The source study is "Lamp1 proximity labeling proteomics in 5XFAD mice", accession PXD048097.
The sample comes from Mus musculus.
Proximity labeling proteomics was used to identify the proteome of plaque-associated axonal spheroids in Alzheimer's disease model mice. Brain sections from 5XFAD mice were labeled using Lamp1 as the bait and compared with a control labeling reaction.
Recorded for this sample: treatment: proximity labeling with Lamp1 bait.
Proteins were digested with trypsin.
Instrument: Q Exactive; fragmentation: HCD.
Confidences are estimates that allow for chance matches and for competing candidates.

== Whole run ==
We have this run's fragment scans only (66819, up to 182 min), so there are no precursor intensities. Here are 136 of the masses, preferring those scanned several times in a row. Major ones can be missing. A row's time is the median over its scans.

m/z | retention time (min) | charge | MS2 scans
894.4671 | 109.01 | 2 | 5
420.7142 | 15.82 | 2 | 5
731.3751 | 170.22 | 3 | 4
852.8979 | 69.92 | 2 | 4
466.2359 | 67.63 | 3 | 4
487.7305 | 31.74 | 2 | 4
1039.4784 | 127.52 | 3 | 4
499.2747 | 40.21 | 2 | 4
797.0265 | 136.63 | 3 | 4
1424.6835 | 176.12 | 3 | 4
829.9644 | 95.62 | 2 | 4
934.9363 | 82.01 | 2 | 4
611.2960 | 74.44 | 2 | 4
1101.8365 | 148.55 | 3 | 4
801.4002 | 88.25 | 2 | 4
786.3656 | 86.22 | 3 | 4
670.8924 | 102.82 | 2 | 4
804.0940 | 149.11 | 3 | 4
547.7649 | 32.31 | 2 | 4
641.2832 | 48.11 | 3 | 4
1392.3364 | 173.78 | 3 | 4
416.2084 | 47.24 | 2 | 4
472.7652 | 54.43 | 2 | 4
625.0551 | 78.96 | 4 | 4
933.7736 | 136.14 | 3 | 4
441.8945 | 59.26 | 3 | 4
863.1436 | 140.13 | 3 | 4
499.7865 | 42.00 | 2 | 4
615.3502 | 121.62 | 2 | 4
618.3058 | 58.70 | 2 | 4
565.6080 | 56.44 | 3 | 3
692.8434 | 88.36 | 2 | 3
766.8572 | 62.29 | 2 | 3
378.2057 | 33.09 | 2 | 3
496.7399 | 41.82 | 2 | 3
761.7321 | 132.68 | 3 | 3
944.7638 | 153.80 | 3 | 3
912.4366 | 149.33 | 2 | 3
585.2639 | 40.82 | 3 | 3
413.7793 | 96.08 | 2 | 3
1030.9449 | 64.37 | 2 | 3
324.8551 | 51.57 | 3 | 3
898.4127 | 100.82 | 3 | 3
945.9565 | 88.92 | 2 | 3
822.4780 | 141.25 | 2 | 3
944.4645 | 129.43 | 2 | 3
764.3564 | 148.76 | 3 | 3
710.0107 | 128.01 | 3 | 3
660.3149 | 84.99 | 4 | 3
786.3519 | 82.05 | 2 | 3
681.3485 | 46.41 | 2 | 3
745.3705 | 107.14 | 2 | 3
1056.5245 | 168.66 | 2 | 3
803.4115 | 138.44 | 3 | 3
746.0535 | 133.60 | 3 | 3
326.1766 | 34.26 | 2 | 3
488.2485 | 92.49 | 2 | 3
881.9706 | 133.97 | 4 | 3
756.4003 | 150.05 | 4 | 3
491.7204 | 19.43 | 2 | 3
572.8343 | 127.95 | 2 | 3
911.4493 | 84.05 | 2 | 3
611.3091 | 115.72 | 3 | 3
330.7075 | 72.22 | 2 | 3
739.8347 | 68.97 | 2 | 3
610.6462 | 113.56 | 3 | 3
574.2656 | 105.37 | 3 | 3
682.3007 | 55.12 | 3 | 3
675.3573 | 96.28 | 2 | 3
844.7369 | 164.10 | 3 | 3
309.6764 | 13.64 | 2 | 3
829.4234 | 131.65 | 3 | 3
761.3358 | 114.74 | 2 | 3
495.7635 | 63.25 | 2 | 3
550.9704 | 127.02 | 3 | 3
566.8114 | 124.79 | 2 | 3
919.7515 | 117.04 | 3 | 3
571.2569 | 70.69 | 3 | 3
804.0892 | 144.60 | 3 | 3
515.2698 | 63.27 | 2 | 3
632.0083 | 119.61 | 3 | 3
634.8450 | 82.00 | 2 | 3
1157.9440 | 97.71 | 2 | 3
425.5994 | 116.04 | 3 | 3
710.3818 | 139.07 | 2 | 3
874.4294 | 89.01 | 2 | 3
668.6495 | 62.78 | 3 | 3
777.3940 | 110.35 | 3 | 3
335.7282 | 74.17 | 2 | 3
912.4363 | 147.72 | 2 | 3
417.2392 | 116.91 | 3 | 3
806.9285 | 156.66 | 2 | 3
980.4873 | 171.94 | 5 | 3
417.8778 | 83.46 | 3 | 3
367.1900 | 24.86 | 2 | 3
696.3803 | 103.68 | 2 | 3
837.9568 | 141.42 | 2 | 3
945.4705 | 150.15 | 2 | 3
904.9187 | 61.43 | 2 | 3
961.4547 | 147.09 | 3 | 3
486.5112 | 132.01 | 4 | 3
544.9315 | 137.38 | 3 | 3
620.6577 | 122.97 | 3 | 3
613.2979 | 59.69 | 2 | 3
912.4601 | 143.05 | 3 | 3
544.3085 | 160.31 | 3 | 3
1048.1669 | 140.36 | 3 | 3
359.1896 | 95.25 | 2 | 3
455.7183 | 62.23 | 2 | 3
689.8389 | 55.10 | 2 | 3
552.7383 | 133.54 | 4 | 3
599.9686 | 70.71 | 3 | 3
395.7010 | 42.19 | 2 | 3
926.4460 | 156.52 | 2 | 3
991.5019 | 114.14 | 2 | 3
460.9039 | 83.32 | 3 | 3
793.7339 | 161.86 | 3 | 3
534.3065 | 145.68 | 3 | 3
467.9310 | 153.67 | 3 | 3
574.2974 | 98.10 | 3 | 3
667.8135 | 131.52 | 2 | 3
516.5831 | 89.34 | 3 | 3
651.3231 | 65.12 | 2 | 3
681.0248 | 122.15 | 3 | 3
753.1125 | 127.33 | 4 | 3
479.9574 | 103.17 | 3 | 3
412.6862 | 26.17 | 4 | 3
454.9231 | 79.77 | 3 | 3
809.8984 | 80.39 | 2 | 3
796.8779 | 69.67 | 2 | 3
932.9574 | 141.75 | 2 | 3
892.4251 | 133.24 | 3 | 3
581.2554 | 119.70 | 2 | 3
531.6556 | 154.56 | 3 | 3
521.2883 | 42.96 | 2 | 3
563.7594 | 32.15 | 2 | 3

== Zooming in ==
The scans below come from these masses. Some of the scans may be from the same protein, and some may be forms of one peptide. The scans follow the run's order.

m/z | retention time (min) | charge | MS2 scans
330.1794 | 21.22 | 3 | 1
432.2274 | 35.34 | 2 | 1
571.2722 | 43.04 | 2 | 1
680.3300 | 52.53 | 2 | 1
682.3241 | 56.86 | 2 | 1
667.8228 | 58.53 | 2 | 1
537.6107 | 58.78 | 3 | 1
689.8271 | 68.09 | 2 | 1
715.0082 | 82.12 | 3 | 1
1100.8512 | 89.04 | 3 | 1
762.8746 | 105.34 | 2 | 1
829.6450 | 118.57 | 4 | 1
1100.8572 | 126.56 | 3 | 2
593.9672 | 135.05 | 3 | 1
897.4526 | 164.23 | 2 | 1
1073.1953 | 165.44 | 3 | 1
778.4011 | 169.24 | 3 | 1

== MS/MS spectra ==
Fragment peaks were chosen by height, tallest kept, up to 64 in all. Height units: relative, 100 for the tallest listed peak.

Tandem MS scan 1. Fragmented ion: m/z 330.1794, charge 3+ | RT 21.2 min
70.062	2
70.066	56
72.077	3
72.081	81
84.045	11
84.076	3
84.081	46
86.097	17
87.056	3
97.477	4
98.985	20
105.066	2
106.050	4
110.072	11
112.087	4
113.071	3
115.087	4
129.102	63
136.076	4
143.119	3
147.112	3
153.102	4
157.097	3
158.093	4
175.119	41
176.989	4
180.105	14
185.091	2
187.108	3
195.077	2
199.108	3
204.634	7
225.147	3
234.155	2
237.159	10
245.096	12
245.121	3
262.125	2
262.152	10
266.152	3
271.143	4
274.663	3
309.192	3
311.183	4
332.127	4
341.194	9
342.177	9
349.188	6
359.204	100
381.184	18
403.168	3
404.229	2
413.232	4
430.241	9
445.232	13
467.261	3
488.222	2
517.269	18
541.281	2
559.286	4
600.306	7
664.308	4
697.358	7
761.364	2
Proposed peptides:
- VKPM[Oxidation]SAPSR	99%
Fragment matches:
70.062	2	?
70.066	56	imm(P)
72.077	3	?
72.081	81	imm(V)
84.045	11	?
84.076	3	?
84.081	46	imm(K-NH3)
86.097	17	?
87.056	3	?
97.477	4	?
98.985	20	?
105.066	2	?
106.050	4	?
110.072	11	?
112.087	4	imm(R-NH3)
113.071	3	?
115.087	4	?
129.102	63	?
136.076	4	?
143.119	3	?
147.112	3	?
153.102	4	?
157.097	3	internal-PS-CO
158.093	4	y1-NH3
175.119	41	y1
176.989	4	?
180.105	14	y3²⁺
185.091	2	internal-PS
187.108	3	?
195.077	2	?
199.108	3	?
204.634	7	?
225.147	3	?
234.155	2	?
237.159	10	?
245.096	12	internal-PM[Oxidation]
245.121	3	y2-NH3
262.125	2	?
262.152	10	y2
266.152	3	?
271.143	4	b5-H2O²⁺
274.663	3	?
309.192	3	?
311.183	4	?
332.127	4	internal-PM[Oxidation]S
341.194	9	y3-H2O
342.177	9	y3-NH3
349.188	6	y7-CH4SO²⁺
359.204	100	y3
381.184	18	y7²⁺
403.168	3	internal-PM[Oxidation]SA
404.229	2	?
413.232	4	y8-CH4SO²⁺
430.241	9	y4
445.232	13	y8²⁺
467.261	3	?
488.222	2	?
517.269	18	y5
541.281	2	b5-H2O
559.286	4	b5
600.306	7	y6-CH4SO
664.308	4	y6
697.358	7	y7-CH4SO
761.364	2	y7

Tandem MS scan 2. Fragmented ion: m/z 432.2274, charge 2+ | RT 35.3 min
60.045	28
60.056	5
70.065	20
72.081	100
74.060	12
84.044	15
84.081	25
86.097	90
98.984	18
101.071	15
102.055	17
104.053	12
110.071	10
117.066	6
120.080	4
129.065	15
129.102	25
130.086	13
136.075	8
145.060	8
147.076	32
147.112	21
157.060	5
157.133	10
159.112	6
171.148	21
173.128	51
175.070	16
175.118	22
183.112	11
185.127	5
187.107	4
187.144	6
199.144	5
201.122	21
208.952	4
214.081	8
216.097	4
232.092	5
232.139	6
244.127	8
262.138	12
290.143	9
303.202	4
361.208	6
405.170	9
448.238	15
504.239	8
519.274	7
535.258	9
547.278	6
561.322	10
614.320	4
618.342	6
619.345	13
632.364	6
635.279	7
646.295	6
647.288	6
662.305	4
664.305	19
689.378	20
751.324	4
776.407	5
Proposed peptides:
- SSGALSVDK	99%
Fragment matches:
60.045	28	a1
60.056	5	?
70.065	20	?
72.081	100	imm(V)
74.060	12	?
84.044	15	?
84.081	25	imm(K-NH3)
86.097	90	imm(L/I)
98.984	18	?
101.071	15	internal-GA-CO
102.055	17	?
104.053	12	?
110.071	10	?
117.066	6	internal-SG-CO
120.080	4	?
129.065	15	internal-GA
129.102	25	y1-H2O
130.086	13	y1-NH3
136.075	8	?
145.060	8	internal-SG
147.076	32	a2
147.112	21	y1
157.060	5	b2-H2O
157.133	10	internal-AL-CO
159.112	6	internal-SV-CO
171.148	21	?
173.128	51	internal-LS-CO
175.070	16	b2
175.118	22	?
183.112	11	internal-LS-H2O
185.127	5	internal-AL
187.107	4	internal-SV
187.144	6	?
199.144	5	?
201.122	21	internal-LS
208.952	4	?
214.081	8	b3-H2O
216.097	4	internal-SGA
232.092	5	b3
232.139	6	?
244.127	8	y2-H2O
262.138	12	y2
290.143	9	?
303.202	4	?
361.208	6	y3
405.170	9	?
448.238	15	y4
504.239	8	?
519.274	7	?
535.258	9	?
547.278	6	?
561.322	10	y5
614.320	4	?
618.342	6	?
619.345	13	?
632.364	6	y6
635.279	7	?
646.295	6	?
647.288	6	?
662.305	4	?
664.305	19	?
689.378	20	y7
751.324	4	?
776.407	5	y8

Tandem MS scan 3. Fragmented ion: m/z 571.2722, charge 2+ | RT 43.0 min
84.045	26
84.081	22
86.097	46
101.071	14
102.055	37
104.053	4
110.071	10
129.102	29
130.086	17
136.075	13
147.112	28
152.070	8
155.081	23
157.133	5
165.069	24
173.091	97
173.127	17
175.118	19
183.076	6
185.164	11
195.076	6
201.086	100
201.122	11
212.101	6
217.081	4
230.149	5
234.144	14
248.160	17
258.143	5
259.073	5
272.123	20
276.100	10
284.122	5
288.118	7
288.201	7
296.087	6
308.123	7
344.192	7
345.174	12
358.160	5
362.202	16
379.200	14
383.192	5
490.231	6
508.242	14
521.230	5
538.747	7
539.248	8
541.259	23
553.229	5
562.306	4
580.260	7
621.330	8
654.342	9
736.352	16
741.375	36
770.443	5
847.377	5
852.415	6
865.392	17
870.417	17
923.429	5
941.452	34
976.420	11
Proposed peptides:
- EAASEKYSEK	65%
- something else	35%
Fragment matches:
84.045	26	imm(E-H2O)
84.081	22	imm(K-NH3)
86.097	46	?
101.071	14	?
102.055	37	a1
104.053	4	?
110.071	10	?
129.102	29	y1-H2O
130.086	17	y1-NH3
136.075	13	imm(Y)
147.112	28	y1
152.070	8	?
155.081	23	?
157.133	5	?
165.069	24	?
173.091	97	a2
173.127	17	?
175.118	19	?
183.076	6	b2-H2O
185.164	11	?
195.076	6	?
201.086	100	b2
201.122	11	?
212.101	6	?
217.081	4	internal-SE
230.149	5	?
234.144	14	?
248.160	17	?
258.143	5	y2-H2O
259.073	5	?
272.123	20	b3
276.100	10	?
284.122	5	?
288.118	7	internal-ASE
288.201	7	?
296.087	6	?
308.123	7	?
344.192	7	?
345.174	12	y3-H2O
358.160	5	?
362.202	16	?
379.200	14	?
383.192	5	y6-H2O²⁺
490.231	6	?
508.242	14	y4-H2O
521.230	5	?
538.747	7	?
539.248	8	?
541.259	23	?
553.229	5	?
562.306	4	?
580.260	7	?
621.330	8	?
654.342	9	y5
736.352	16	?
741.375	36	?
770.443	5	?
847.377	5	?
852.415	6	?
865.392	17	?
870.417	17	y7
923.429	5	?
941.452	34	y8
976.420	11	?

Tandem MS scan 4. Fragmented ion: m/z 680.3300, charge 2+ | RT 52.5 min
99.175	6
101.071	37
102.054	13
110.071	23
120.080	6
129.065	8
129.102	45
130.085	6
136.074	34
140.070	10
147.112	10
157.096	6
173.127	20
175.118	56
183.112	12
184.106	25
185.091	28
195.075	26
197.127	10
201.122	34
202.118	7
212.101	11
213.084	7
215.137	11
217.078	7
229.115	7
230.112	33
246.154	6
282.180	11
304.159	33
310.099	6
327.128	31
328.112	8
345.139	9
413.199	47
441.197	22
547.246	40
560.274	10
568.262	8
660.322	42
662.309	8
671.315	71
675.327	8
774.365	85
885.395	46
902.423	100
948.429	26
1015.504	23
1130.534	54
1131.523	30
Proposed peptides:
- QTDIQNLNEER	99%
Fragment matches:
99.175	6	?
101.071	37	a1
102.054	13	imm(E)
110.071	23	?
120.080	6	?
129.065	8	?
129.102	45	?
130.085	6	?
136.074	34	?
140.070	10	?
147.112	10	?
157.096	6	?
173.127	20	?
175.118	56	y1
183.112	12	?
184.106	25	?
185.091	28	?
195.075	26	?
197.127	10	?
201.122	34	internal-DI-CO
202.118	7	a2
212.101	11	b2-H2O
213.084	7	b2-NH3
215.137	11	?
217.078	7	internal-TD
229.115	7	internal-DI
230.112	33	b2
246.154	6	?
282.180	11	?
304.159	33	y2
310.099	6	?
327.128	31	b3-H2O
328.112	8	b3-NH3
345.139	9	b3
413.199	47	?
441.197	22	b4-NH3
547.246	40	y4
560.274	10	?
568.262	8	b5-H2O
660.322	42	y5
662.309	8	?
671.315	71	precursor-H2O²⁺
675.327	8	?
774.365	85	y6
885.395	46	y7-NH3
902.423	100	y7
948.429	26	?
1015.504	23	y8
1130.534	54	y9
1131.523	30	?

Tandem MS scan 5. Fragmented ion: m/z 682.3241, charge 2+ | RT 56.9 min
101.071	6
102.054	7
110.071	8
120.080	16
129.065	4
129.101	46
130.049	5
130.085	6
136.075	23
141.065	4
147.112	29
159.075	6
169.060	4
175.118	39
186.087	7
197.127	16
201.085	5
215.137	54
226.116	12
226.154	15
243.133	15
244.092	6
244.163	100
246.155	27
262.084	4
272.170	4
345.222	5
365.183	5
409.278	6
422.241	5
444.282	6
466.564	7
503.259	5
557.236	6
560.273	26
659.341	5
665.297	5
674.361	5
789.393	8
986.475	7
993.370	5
Proposed peptides:
- ELANM[Oxidation]DTESIPK	99%
Fragment matches:
101.071	6	?
102.054	7	a1
110.071	8	?
120.080	16	?
129.065	4	?
129.101	46	y1-H2O
130.049	5	?
130.085	6	y1-NH3
136.075	23	?
141.065	4	?
147.112	29	y1
159.075	6	?
169.060	4	?
175.118	39	?
186.087	7	internal-AN
197.127	16	?
201.085	5	?
215.137	54	a2
226.116	12	?
226.154	15	y2-H2O
243.133	15	b2
244.092	6	?
244.163	100	y2
246.155	27	?
262.084	4	internal-NM[Oxidation]
272.170	4	?
345.222	5	?
365.183	5	?
409.278	6	?
422.241	5	?
444.282	6	y4
466.564	7	?
503.259	5	?
557.236	6	b5-H2O
560.273	26	?
659.341	5	?
665.297	5	?
674.361	5	y6
789.393	8	y7
986.475	7	y9-CH4SO
993.370	5	?

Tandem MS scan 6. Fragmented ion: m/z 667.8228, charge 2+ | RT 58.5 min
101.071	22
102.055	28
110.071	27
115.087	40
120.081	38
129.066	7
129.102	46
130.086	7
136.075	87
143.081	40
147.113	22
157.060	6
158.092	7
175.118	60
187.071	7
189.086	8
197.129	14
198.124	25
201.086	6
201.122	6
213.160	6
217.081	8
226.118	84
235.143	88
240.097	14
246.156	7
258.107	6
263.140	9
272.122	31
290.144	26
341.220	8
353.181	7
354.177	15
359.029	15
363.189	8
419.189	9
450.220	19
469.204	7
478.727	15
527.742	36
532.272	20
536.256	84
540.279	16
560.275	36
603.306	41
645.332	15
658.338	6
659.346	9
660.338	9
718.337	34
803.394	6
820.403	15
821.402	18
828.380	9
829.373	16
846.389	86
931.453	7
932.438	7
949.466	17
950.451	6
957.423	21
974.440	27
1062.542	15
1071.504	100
Proposed peptides: none found

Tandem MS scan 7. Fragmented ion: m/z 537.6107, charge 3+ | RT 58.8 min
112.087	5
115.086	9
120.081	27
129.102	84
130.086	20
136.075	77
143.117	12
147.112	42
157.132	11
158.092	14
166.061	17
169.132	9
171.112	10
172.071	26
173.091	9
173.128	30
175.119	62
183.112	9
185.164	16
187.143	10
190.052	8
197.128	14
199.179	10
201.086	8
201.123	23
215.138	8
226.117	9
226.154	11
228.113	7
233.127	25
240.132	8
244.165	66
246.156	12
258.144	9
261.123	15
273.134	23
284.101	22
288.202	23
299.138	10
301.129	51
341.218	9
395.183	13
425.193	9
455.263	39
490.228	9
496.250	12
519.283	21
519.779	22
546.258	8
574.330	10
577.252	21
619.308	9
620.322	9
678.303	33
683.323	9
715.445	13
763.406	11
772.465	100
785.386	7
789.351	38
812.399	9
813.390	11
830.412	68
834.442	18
Proposed peptides:
- ASVHTPVAAVTSDEAR	99%
Fragment matches:
112.087	5	imm(R-NH3)
115.086	9	?
120.081	27	?
129.102	84	?
130.086	20	?
136.075	77	?
143.117	12	?
147.112	42	?
157.132	11	?
158.092	14	y1-NH3
166.061	17	?
169.132	9	?
171.112	10	?
172.071	26	?
173.091	9	?
173.128	30	?
175.119	62	y1
183.112	9	?
185.164	16	?
187.143	10	?
190.052	8	?
197.128	14	?
199.179	10	?
201.086	8	?
201.123	23	?
215.138	8	?
226.117	9	?
226.154	11	?
228.113	7	?
233.127	25	?
240.132	8	b3-H2O
244.165	66	?
246.156	12	y2
258.144	9	b3
261.123	15	?
273.134	23	?
284.101	22	?
288.202	23	?
299.138	10	?
301.129	51	?
341.218	9	internal-VAAV
395.183	13	?
425.193	9	?
455.263	39	?
490.228	9	y4
496.250	12	b5
519.283	21	?
519.779	22	?
546.258	8	?
574.330	10	?
577.252	21	y5
619.308	9	?
620.322	9	?
678.303	33	y6
683.323	9	?
715.445	13	?
763.406	11	b8
772.465	100	?
785.386	7	?
789.351	38	?
812.399	9	?
813.390	11	?
830.412	68	?
834.442	18	b9

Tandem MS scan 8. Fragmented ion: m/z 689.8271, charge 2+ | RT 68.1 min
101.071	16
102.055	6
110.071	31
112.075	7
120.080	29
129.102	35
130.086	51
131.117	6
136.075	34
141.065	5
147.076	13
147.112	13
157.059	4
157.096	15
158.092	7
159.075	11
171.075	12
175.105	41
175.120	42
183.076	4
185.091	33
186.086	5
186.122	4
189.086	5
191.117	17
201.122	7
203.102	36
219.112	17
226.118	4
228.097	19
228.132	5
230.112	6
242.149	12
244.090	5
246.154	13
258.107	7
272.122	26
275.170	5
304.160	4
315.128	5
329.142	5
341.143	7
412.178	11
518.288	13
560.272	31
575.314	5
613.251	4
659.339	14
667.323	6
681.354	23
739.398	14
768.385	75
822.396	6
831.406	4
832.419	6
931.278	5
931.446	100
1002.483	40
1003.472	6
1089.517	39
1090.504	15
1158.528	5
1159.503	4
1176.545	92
Proposed peptides:
- TTSSAYSYTLER	99%
Fragment matches:
101.071	16	?
102.055	6	imm(E)
110.071	31	?
112.075	7	?
120.080	29	?
129.102	35	?
130.086	51	?
131.117	6	?
136.075	34	imm(Y)
141.065	5	internal-SA-H2O
147.076	13	?
147.112	13	?
157.059	4	?
157.096	15	?
158.092	7	y1-NH3
159.075	11	internal-SA
171.075	12	internal-TS-H2O
175.105	41	a2
175.120	42	y1
183.076	4	?
185.091	33	b2-H2O
186.086	5	?
186.122	4	?
189.086	5	internal-TS
191.117	17	?
201.122	7	?
203.102	36	b2
219.112	17	?
226.118	4	?
228.097	19	?
228.132	5	?
230.112	6	?
242.149	12	?
244.090	5	?
246.154	13	?
258.107	7	?
272.122	26	b3-H2O
275.170	5	?
304.160	4	y2
315.128	5	?
329.142	5	?
341.143	7	?
412.178	11	?
518.288	13	y4
560.272	31	?
575.314	5	?
613.251	4	?
659.339	14	?
667.323	6	?
681.354	23	y5
739.398	14	?
768.385	75	y6
822.396	6	?
831.406	4	?
832.419	6	?
931.278	5	?
931.446	100	y7
1002.483	40	y8
1003.472	6	?
1089.517	39	y9
1090.504	15	?
1158.528	5	y10-H2O
1159.503	4	?
1176.545	92	y10

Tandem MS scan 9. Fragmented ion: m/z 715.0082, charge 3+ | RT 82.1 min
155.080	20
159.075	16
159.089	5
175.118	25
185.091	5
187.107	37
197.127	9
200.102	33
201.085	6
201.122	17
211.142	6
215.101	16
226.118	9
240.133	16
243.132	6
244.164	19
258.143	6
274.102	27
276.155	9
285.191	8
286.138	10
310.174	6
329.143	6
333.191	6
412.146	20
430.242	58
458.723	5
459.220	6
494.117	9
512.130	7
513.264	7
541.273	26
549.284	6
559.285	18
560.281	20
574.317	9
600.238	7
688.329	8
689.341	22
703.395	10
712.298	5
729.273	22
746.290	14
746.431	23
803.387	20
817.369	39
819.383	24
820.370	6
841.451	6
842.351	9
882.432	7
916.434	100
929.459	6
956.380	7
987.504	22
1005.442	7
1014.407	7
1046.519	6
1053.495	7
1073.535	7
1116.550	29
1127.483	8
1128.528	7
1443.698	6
Proposed peptides:
- DVAPPM[Oxidation]EEEIVPGNDTTSPK via the M+1 peak	75%
- something else	25%
Fragment matches:
155.080	20	?
159.075	16	?
159.089	5	?
175.118	25	?
185.091	5	?
187.107	37	a2
197.127	9	?
200.102	33	?
201.085	6	?
201.122	17	?
211.142	6	?
215.101	16	b2
226.118	9	?
240.133	16	?
243.132	6	?
244.164	19	y2
258.143	6	a3
274.102	27	?
276.155	9	?
285.191	8	?
286.138	10	b3
310.174	6	?
329.143	6	?
333.191	6	?
412.146	20	?
430.242	58	?
458.723	5	y9²⁺
459.220	6	?
494.117	9	?
512.130	7	?
513.264	7	?
541.273	26	?
549.284	6	?
559.285	18	?
560.281	20	?
574.317	9	?
600.238	7	?
688.329	8	?
689.341	22	?
703.395	10	?
712.298	5	?
729.273	22	internal-PPM[Oxidation]EEE
746.290	14	?
746.431	23	?
803.387	20	?
817.369	39	?
819.383	24	y8
820.370	6	?
841.451	6	?
842.351	9	?
882.432	7	?
916.434	100	y9
929.459	6	?
956.380	7	?
987.504	22	?
1005.442	7	?
1014.407	7	b9
1046.519	6	?
1053.495	7	?
1073.535	7	?
1116.550	29	?
1127.483	8	b10
1128.528	7	?
1443.698	6	?

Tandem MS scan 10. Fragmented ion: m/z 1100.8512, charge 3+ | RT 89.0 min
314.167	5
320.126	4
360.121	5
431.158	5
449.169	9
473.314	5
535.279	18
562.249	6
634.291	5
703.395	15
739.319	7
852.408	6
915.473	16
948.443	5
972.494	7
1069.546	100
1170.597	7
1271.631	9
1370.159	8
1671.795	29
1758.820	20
Proposed peptides:
- ALETM[Oxidation]AEQTTDVVHSPSTDTTPGPDTEAALAK	90%
Fragment matches:
314.167	5	b3
320.126	4	internal-TM[Oxidation]A
360.121	5	?
431.158	5	?
449.169	9	internal-ETM[Oxidation]A
473.314	5	y5
535.279	18	y11²⁺
562.249	6	b5
634.291	5	?
703.395	15	y7
739.319	7	?
852.408	6	?
915.473	16	y9
948.443	5	y19²⁺
972.494	7	y10
1069.546	100	y11
1170.597	7	y12
1271.631	9	y13
1370.159	8	y27²⁺
1671.795	29	y17
1758.820	20	y18

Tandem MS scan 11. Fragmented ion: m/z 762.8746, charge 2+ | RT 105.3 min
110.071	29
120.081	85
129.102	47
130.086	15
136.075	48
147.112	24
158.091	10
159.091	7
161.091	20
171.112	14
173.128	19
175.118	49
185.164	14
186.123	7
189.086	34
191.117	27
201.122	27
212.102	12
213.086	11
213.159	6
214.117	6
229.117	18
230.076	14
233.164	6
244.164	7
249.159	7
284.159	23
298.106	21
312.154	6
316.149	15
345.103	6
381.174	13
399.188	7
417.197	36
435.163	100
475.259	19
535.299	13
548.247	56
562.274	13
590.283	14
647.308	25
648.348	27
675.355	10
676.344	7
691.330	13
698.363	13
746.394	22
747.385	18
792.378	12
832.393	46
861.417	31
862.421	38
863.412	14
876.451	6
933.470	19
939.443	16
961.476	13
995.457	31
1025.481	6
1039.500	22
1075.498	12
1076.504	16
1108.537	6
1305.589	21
Proposed peptides:
- TSLDLYANVIHC[Trioxidation]K	90%
Fragment matches:
110.071	29	imm(H)
120.081	85	?
129.102	47	y1-H2O
130.086	15	y1-NH3
136.075	48	imm(Y)
147.112	24	y1
158.091	10	?
159.091	7	?
161.091	20	a2
171.112	14	?
173.128	19	?
175.118	49	?
185.164	14	?
186.123	7	?
189.086	34	b2
191.117	27	?
201.122	27	?
212.102	12	?
213.086	11	?
213.159	6	?
214.117	6	?
229.117	18	?
230.076	14	?
233.164	6	?
244.164	7	?
249.159	7	?
284.159	23	b3-H2O
298.106	21	y2
312.154	6	?
316.149	15	internal-SLD
345.103	6	?
381.174	13	?
399.188	7	b4-H2O
417.197	36	b4
435.163	100	y3
475.259	19	?
535.299	13	?
548.247	56	y4
562.274	13	?
590.283	14	?
647.308	25	?
648.348	27	?
675.355	10	?
676.344	7	?
691.330	13	?
698.363	13	?
746.394	22	?
747.385	18	?
792.378	12	?
832.393	46	y7
861.417	31	?
862.421	38	?
863.412	14	?
876.451	6	?
933.470	19	?
939.443	16	?
961.476	13	?
995.457	31	y8
1025.481	6	?
1039.500	22	?
1075.498	12	?
1076.504	16	?
1108.537	6	y9
1305.589	21	?

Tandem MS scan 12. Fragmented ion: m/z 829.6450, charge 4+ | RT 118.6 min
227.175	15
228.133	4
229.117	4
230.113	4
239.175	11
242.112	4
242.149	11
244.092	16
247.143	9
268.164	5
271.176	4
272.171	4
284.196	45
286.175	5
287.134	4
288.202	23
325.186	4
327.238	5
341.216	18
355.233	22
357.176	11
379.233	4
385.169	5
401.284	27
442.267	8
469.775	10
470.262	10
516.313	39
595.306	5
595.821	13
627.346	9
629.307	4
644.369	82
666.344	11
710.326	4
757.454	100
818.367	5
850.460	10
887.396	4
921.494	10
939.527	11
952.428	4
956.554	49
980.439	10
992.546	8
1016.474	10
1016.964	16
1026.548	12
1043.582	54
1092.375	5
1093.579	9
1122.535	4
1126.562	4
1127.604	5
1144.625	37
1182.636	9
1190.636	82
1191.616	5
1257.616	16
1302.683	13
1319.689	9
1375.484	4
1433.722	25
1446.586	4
Proposed peptides:
- AVLASM[Oxidation]DNENM[Oxidation]HTPDIGGQGTTSQAIQDIIR	90%
Fragment matches:
227.175	15	internal-II
228.133	4	internal-IGG
229.117	4	internal-DI
230.113	4	?
239.175	11	?
242.112	4	?
242.149	11	internal-IQ
244.092	16	internal-NE
247.143	9	?
268.164	5	?
271.176	4	y2-NH3
272.171	4	?
284.196	45	b3
286.175	5	?
287.134	4	internal-QGT
288.202	23	y2
325.186	4	?
327.238	5	a4
341.216	18	?
355.233	22	b4
357.176	11	internal-IQD
379.233	4	y6²⁺
385.169	5	?
401.284	27	y3
442.267	8	b5
469.775	10	y8-H2O²⁺
470.262	10	y8-NH3²⁺
516.313	39	y4
595.306	5	?
595.821	13	?
627.346	9	y5-NH3
629.307	4	?
644.369	82	y5
666.344	11	?
710.326	4	?
757.454	100	y6
818.367	5	b8
850.460	10	?
887.396	4	?
921.494	10	?
939.527	11	y8-NH3
952.428	4	?
956.554	49	y8
980.439	10	?
992.546	8	?
1016.474	10	?
1016.964	16	?
1026.548	12	y9-NH3
1043.582	54	y9
1092.375	5	?
1093.579	9	?
1122.535	4	?
1126.562	4	?
1127.604	5	y10-NH3
1144.625	37	y10
1182.636	9	?
1190.636	82	?
1191.616	5	?
1257.616	16	?
1302.683	13	y12
1319.689	9	?
1375.484	4	?
1433.722	25	?
1446.586	4	b13

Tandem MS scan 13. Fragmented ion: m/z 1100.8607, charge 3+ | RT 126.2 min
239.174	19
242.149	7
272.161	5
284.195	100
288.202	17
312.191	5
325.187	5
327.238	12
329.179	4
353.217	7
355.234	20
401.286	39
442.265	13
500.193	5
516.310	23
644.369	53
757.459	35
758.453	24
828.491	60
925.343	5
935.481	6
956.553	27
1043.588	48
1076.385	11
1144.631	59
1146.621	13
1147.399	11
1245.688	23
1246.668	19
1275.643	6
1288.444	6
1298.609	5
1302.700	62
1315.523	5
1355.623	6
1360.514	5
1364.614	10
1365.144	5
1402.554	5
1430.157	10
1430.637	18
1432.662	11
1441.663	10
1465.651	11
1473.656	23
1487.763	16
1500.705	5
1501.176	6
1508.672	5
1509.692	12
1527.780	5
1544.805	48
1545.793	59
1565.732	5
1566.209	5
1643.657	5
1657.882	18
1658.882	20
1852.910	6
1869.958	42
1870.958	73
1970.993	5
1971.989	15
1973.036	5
Proposed peptides:
- AVLASMDN[Deamidated]ENM[Oxidation]HTPDIGGQGTTSQAIQDIIR	40%
- AVLASMDNEN[Deamidated]M[Oxidation]HTPDIGGQGTTSQAIQDIIR	35%
- AVLASM[Oxidation]DNEN[Deamidated]MHTPDIGGQGTTSQAIQDIIR	10%
- AVLASMDNENM[Oxidation]HTPDIGGQGTTSQAIQDIIR via the M+1 peak	5%
Fragment matches (top candidate):
239.174	19	?
242.149	7	internal-IQ
272.161	5	internal-LAS
284.195	100	b3
288.202	17	y2
312.191	5	?
325.187	5	?
327.238	12	a4
329.179	4	?
353.217	7	?
355.234	20	b4
401.286	39	y3
442.265	13	b5
500.193	5	internal-NM[Oxidation]HT
516.310	23	y4
644.369	53	y5
757.459	35	y6
758.453	24	?
828.491	60	y7
925.343	5	?
935.481	6	y18²⁺
956.553	27	y8
1043.588	48	y9
1076.385	11	?
1144.631	59	y10
1146.621	13	?
1147.399	11	?
1245.688	23	y11
1246.668	19	?
1275.643	6	?
1288.444	6	?
1298.609	5	y24-NH3²⁺
1302.700	62	y12
1315.523	5	?
1355.623	6	y25-H2O²⁺
1360.514	5	?
1364.614	10	y25²⁺
1365.144	5	?
1402.554	5	?
1430.157	10	y26²⁺
1430.637	18	?
1432.662	11	?
1441.663	10	y27-CH4SO²⁺
1465.651	11	?
1473.656	23	y27²⁺
1487.763	16	y14
1500.705	5	?
1501.176	6	?
1508.672	5	?
1509.692	12	?
1527.780	5	y15-NH3
1544.805	48	y15
1545.793	59	?
1565.732	5	y29²⁺
1566.209	5	?
1643.657	5	b15
1657.882	18	y16
1658.882	20	y16 iso1
1852.910	6	y18-NH3
1869.958	42	y18
1870.958	73	y18 iso1
1970.993	5	y19
1971.989	15	?
1973.036	5	?

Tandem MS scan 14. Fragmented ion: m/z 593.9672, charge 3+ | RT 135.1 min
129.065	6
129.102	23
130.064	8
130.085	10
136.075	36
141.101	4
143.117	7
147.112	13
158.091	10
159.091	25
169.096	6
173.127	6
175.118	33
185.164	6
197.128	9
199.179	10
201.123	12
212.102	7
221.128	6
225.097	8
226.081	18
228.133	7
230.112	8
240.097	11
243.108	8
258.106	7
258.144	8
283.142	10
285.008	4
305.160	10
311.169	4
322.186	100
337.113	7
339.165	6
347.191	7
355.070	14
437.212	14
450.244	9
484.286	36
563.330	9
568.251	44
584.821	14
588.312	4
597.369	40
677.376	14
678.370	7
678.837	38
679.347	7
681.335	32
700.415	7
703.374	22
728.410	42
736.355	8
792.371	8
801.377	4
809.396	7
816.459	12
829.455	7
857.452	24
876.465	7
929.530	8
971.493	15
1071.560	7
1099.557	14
Proposed peptides:
- IRVDIMENQIMDFR	99%
Fragment matches:
129.065	6	?
129.102	23	?
130.064	8	?
130.085	10	?
136.075	36	?
141.101	4	?
143.117	7	?
147.112	13	?
158.091	10	y1-NH3
159.091	25	?
169.096	6	?
173.127	6	?
175.118	33	y1
185.164	6	?
197.128	9	?
199.179	10	?
201.123	12	?
212.102	7	?
221.128	6	?
225.097	8	?
226.081	18	?
228.133	7	?
230.112	8	?
240.097	11	?
243.108	8	internal-NQ
258.106	7	?
258.144	8	?
283.142	10	?
285.008	4	?
305.160	10	y2-NH3
311.169	4	?
322.186	100	y2
337.113	7	?
339.165	6	?
347.191	7	?
355.070	14	?
437.212	14	y3
450.244	9	?
484.286	36	b4
563.330	9	?
568.251	44	y4
584.821	14	?
588.312	4	?
597.369	40	b5
677.376	14	?
678.370	7	?
678.837	38	?
679.347	7	?
681.335	32	y5
700.415	7	a6
703.374	22	?
728.410	42	b6
736.355	8	?
792.371	8	y6-NH3
801.377	4	?
809.396	7	y6
816.459	12	?
829.455	7	a7
857.452	24	b7
876.465	7	?
929.530	8	?
971.493	15	b8
1071.560	7	a9
1099.557	14	b9

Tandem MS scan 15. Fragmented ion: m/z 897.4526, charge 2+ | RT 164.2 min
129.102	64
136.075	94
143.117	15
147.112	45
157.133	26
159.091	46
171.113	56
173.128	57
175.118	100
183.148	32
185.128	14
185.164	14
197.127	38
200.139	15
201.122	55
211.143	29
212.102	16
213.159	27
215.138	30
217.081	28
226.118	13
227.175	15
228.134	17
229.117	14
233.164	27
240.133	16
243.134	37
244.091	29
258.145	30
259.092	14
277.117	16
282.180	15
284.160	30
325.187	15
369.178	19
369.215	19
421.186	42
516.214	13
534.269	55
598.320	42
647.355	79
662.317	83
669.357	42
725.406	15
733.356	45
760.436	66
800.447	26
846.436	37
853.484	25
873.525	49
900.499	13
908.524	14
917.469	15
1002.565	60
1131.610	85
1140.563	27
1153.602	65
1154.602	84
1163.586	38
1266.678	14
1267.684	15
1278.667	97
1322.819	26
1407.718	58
Proposed peptides:
- IGSEEFEELLLLMDR	99%
Fragment matches:
129.102	64	?
136.075	94	?
143.117	15	a2
147.112	45	?
157.133	26	?
159.091	46	?
171.113	56	b2
173.128	57	?
175.118	100	y1
183.148	32	?
185.128	14	?
185.164	14	?
197.127	38	?
200.139	15	?
201.122	55	?
211.143	29	?
212.102	16	?
213.159	27	?
215.138	30	?
217.081	28	?
226.118	13	?
227.175	15	?
228.134	17	?
229.117	14	?
233.164	27	?
240.133	16	b3-H2O
243.134	37	?
244.091	29	?
258.145	30	b3
259.092	14	?
277.117	16	?
282.180	15	?
284.160	30	?
325.187	15	?
369.178	19	b4-H2O
369.215	19	?
421.186	42	y3
516.214	13	?
534.269	55	y4
598.320	42	?
647.355	79	y5
662.317	83	?
669.357	42	?
725.406	15	?
733.356	45	?
760.436	66	y6
800.447	26	?
846.436	37	?
853.484	25	?
873.525	49	y7
900.499	13	?
908.524	14	?
917.469	15	?
1002.565	60	y8
1131.610	85	y9
1140.563	27	?
1153.602	65	?
1154.602	84	?
1163.586	38	?
1266.678	14	?
1267.684	15	?
1278.667	97	y10
1322.819	26	?
1407.718	58	y11

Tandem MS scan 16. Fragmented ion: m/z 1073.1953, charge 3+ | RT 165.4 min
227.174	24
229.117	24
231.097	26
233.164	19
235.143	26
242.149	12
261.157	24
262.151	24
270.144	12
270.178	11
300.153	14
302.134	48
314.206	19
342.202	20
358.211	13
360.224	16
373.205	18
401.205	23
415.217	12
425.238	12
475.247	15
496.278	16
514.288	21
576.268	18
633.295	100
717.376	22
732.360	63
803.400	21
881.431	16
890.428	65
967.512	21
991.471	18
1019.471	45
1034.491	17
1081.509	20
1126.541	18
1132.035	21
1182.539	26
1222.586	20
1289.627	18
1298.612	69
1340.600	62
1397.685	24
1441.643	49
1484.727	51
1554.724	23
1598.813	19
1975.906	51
Proposed peptides:
- VLTEAVDDITSVDDFLSVSEN[Deamidated]HILEDVNK	85%
- something else	15%
Fragment matches:
227.174	24	?
229.117	24	?
231.097	26	?
233.164	19	?
235.143	26	?
242.149	12	?
261.157	24	y2
262.151	24	?
270.144	12	?
270.178	11	?
300.153	14	internal-EAV
302.134	48	internal-TEA
314.206	19	b3
342.202	20	?
358.211	13	?
360.224	16	y3
373.205	18	?
401.205	23	?
415.217	12	internal-LTEA
425.238	12	b4-H2O
475.247	15	y4
496.278	16	b5-H2O
514.288	21	b5
576.268	18	?
633.295	100	?
717.376	22	y6
732.360	63	?
803.400	21	?
881.431	16	?
890.428	65	?
967.512	21	y8
991.471	18	?
1019.471	45	?
1034.491	17	?
1081.509	20	?
1126.541	18	b11-H2O
1132.035	21	?
1182.539	26	?
1222.586	20	?
1289.627	18	?
1298.612	69	y11
1340.600	62	?
1397.685	24	y12
1441.643	49	?
1484.727	51	y13
1554.724	23	?
1598.813	19	?
1975.906	51	?

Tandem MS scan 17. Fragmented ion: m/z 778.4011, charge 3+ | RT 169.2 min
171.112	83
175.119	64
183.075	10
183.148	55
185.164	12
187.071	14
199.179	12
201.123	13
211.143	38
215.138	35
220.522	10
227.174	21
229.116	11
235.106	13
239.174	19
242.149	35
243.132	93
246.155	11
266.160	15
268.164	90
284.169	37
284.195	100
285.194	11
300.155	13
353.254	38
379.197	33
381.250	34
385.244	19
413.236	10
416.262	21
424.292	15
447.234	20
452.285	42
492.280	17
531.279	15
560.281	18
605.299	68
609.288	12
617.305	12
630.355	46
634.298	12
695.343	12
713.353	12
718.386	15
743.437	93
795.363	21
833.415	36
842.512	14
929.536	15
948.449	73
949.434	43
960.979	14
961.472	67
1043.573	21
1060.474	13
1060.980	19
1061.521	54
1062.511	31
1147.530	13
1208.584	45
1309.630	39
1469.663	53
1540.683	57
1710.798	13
Proposed peptides:
- GLLEPLGLAC[Carbamidomethyl]TFIDDISAYHK	99%
Fragment matches:
171.112	83	b2
175.119	64	?
183.075	10	?
183.148	55	?
185.164	12	?
187.071	14	?
199.179	12	?
201.123	13	?
211.143	38	?
215.138	35	?
220.522	10	?
227.174	21	?
229.116	11	?
235.106	13	?
239.174	19	?
242.149	35	internal-GLA
243.132	93	?
246.155	11	?
266.160	15	y2-H2O
268.164	90	internal-PLG
284.169	37	y2
284.195	100	b3
285.194	11	?
300.155	13	?
353.254	38	?
379.197	33	?
381.250	34	internal-PLGL
385.244	19	a4
413.236	10	b4
416.262	21	?
424.292	15	?
447.234	20	y3
452.285	42	internal-PLGLA
492.280	17	b5-H2O
531.279	15	?
560.281	18	?
605.299	68	y5
609.288	12	?
617.305	12	?
630.355	46	?
634.298	12	?
695.343	12	?
713.353	12	?
718.386	15	y6
743.437	93	?
795.363	21	?
833.415	36	y7
842.512	14	?
929.536	15	?
948.449	73	y8
949.434	43	?
960.979	14	y17²⁺
961.472	67	?
1043.573	21	?
1060.474	13	?
1060.980	19	?
1061.521	54	y9
1062.511	31	?
1147.530	13	?
1208.584	45	y10
1309.630	39	y11
1469.663	53	y12
1540.683	57	y13
1710.798	13	y15

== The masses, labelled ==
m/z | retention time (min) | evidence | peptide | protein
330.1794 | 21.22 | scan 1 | VKPM[Oxidation]SAPSR | Map4
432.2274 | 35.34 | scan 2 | SSGALSVDK | Map4
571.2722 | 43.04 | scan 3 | EAASEKYSEK (uncertain) | Tpm4, if the peptide is right
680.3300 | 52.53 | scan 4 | QTDIQNLNEER | Mios
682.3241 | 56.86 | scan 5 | ELANM[Oxidation]DTESIPK | Gprasp1
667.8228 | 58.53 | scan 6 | unlabelled | -
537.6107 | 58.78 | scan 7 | ASVHTPVAAVTSDEAR | Acap2
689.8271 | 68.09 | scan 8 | TTSSAYSYTLER | Pdpr
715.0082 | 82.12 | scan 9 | DVAPPM[Oxidation]EEEIVPGNDTTSPK via the M+1 peak (uncertain) | Map4, if the peptide is right
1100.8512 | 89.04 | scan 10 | ALETM[Oxidation]AEQTTDVVHSPSTDTTPGPDTEAALAK | Map4
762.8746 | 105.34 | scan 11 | TSLDLYANVIHC[Trioxidation]K | Idh3g
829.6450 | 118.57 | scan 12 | AVLASM[Oxidation]DNENM[Oxidation]HTPDIGGQGTTSQAIQDIIR | Idh3g
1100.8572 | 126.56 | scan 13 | AVLASMDN[Deamidated]ENM[Oxidation]HTPDIGGQGTTSQAIQDIIR (modification uncertain) | Idh3g
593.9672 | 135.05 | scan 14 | IRVDIMENQIMDFR | Gstm5
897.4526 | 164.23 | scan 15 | IGSEEFEELLLLMDR | Gprasp1
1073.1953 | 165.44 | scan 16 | VLTEAVDDITSVDDFLSVSEN[Deamidated]HILEDVNK | Ctnna2
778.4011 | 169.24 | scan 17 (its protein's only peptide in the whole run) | GLLEPLGLAC[Carbamidomethyl]TFIDDISAYHK | Padi2 (rests on one peptide)

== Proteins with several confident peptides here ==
- Scans 1, 2 and 10: 3 peptides of Microtubule-associated protein 4 (Map4, P27546). These scans cover residues 240-271 and 862-879 of its 1125 residues. Scan 9 may belong here too.
- Scans 5 and 15: 2 peptides of G-protein coupled receptor-associated sorting protein 1 (Gprasp1, Q5U4C1). These scans cover residues 138-149 and 1101-1115 of its 1347 residues.
- Scans 11, 12 and 13: 2 peptides of Isocitrate dehydrogenase [NAD] subunit gamma 1, mitochondrial (Idh3g, P70404). These scans cover residues 137-149 and 351-381 of its 393 residues.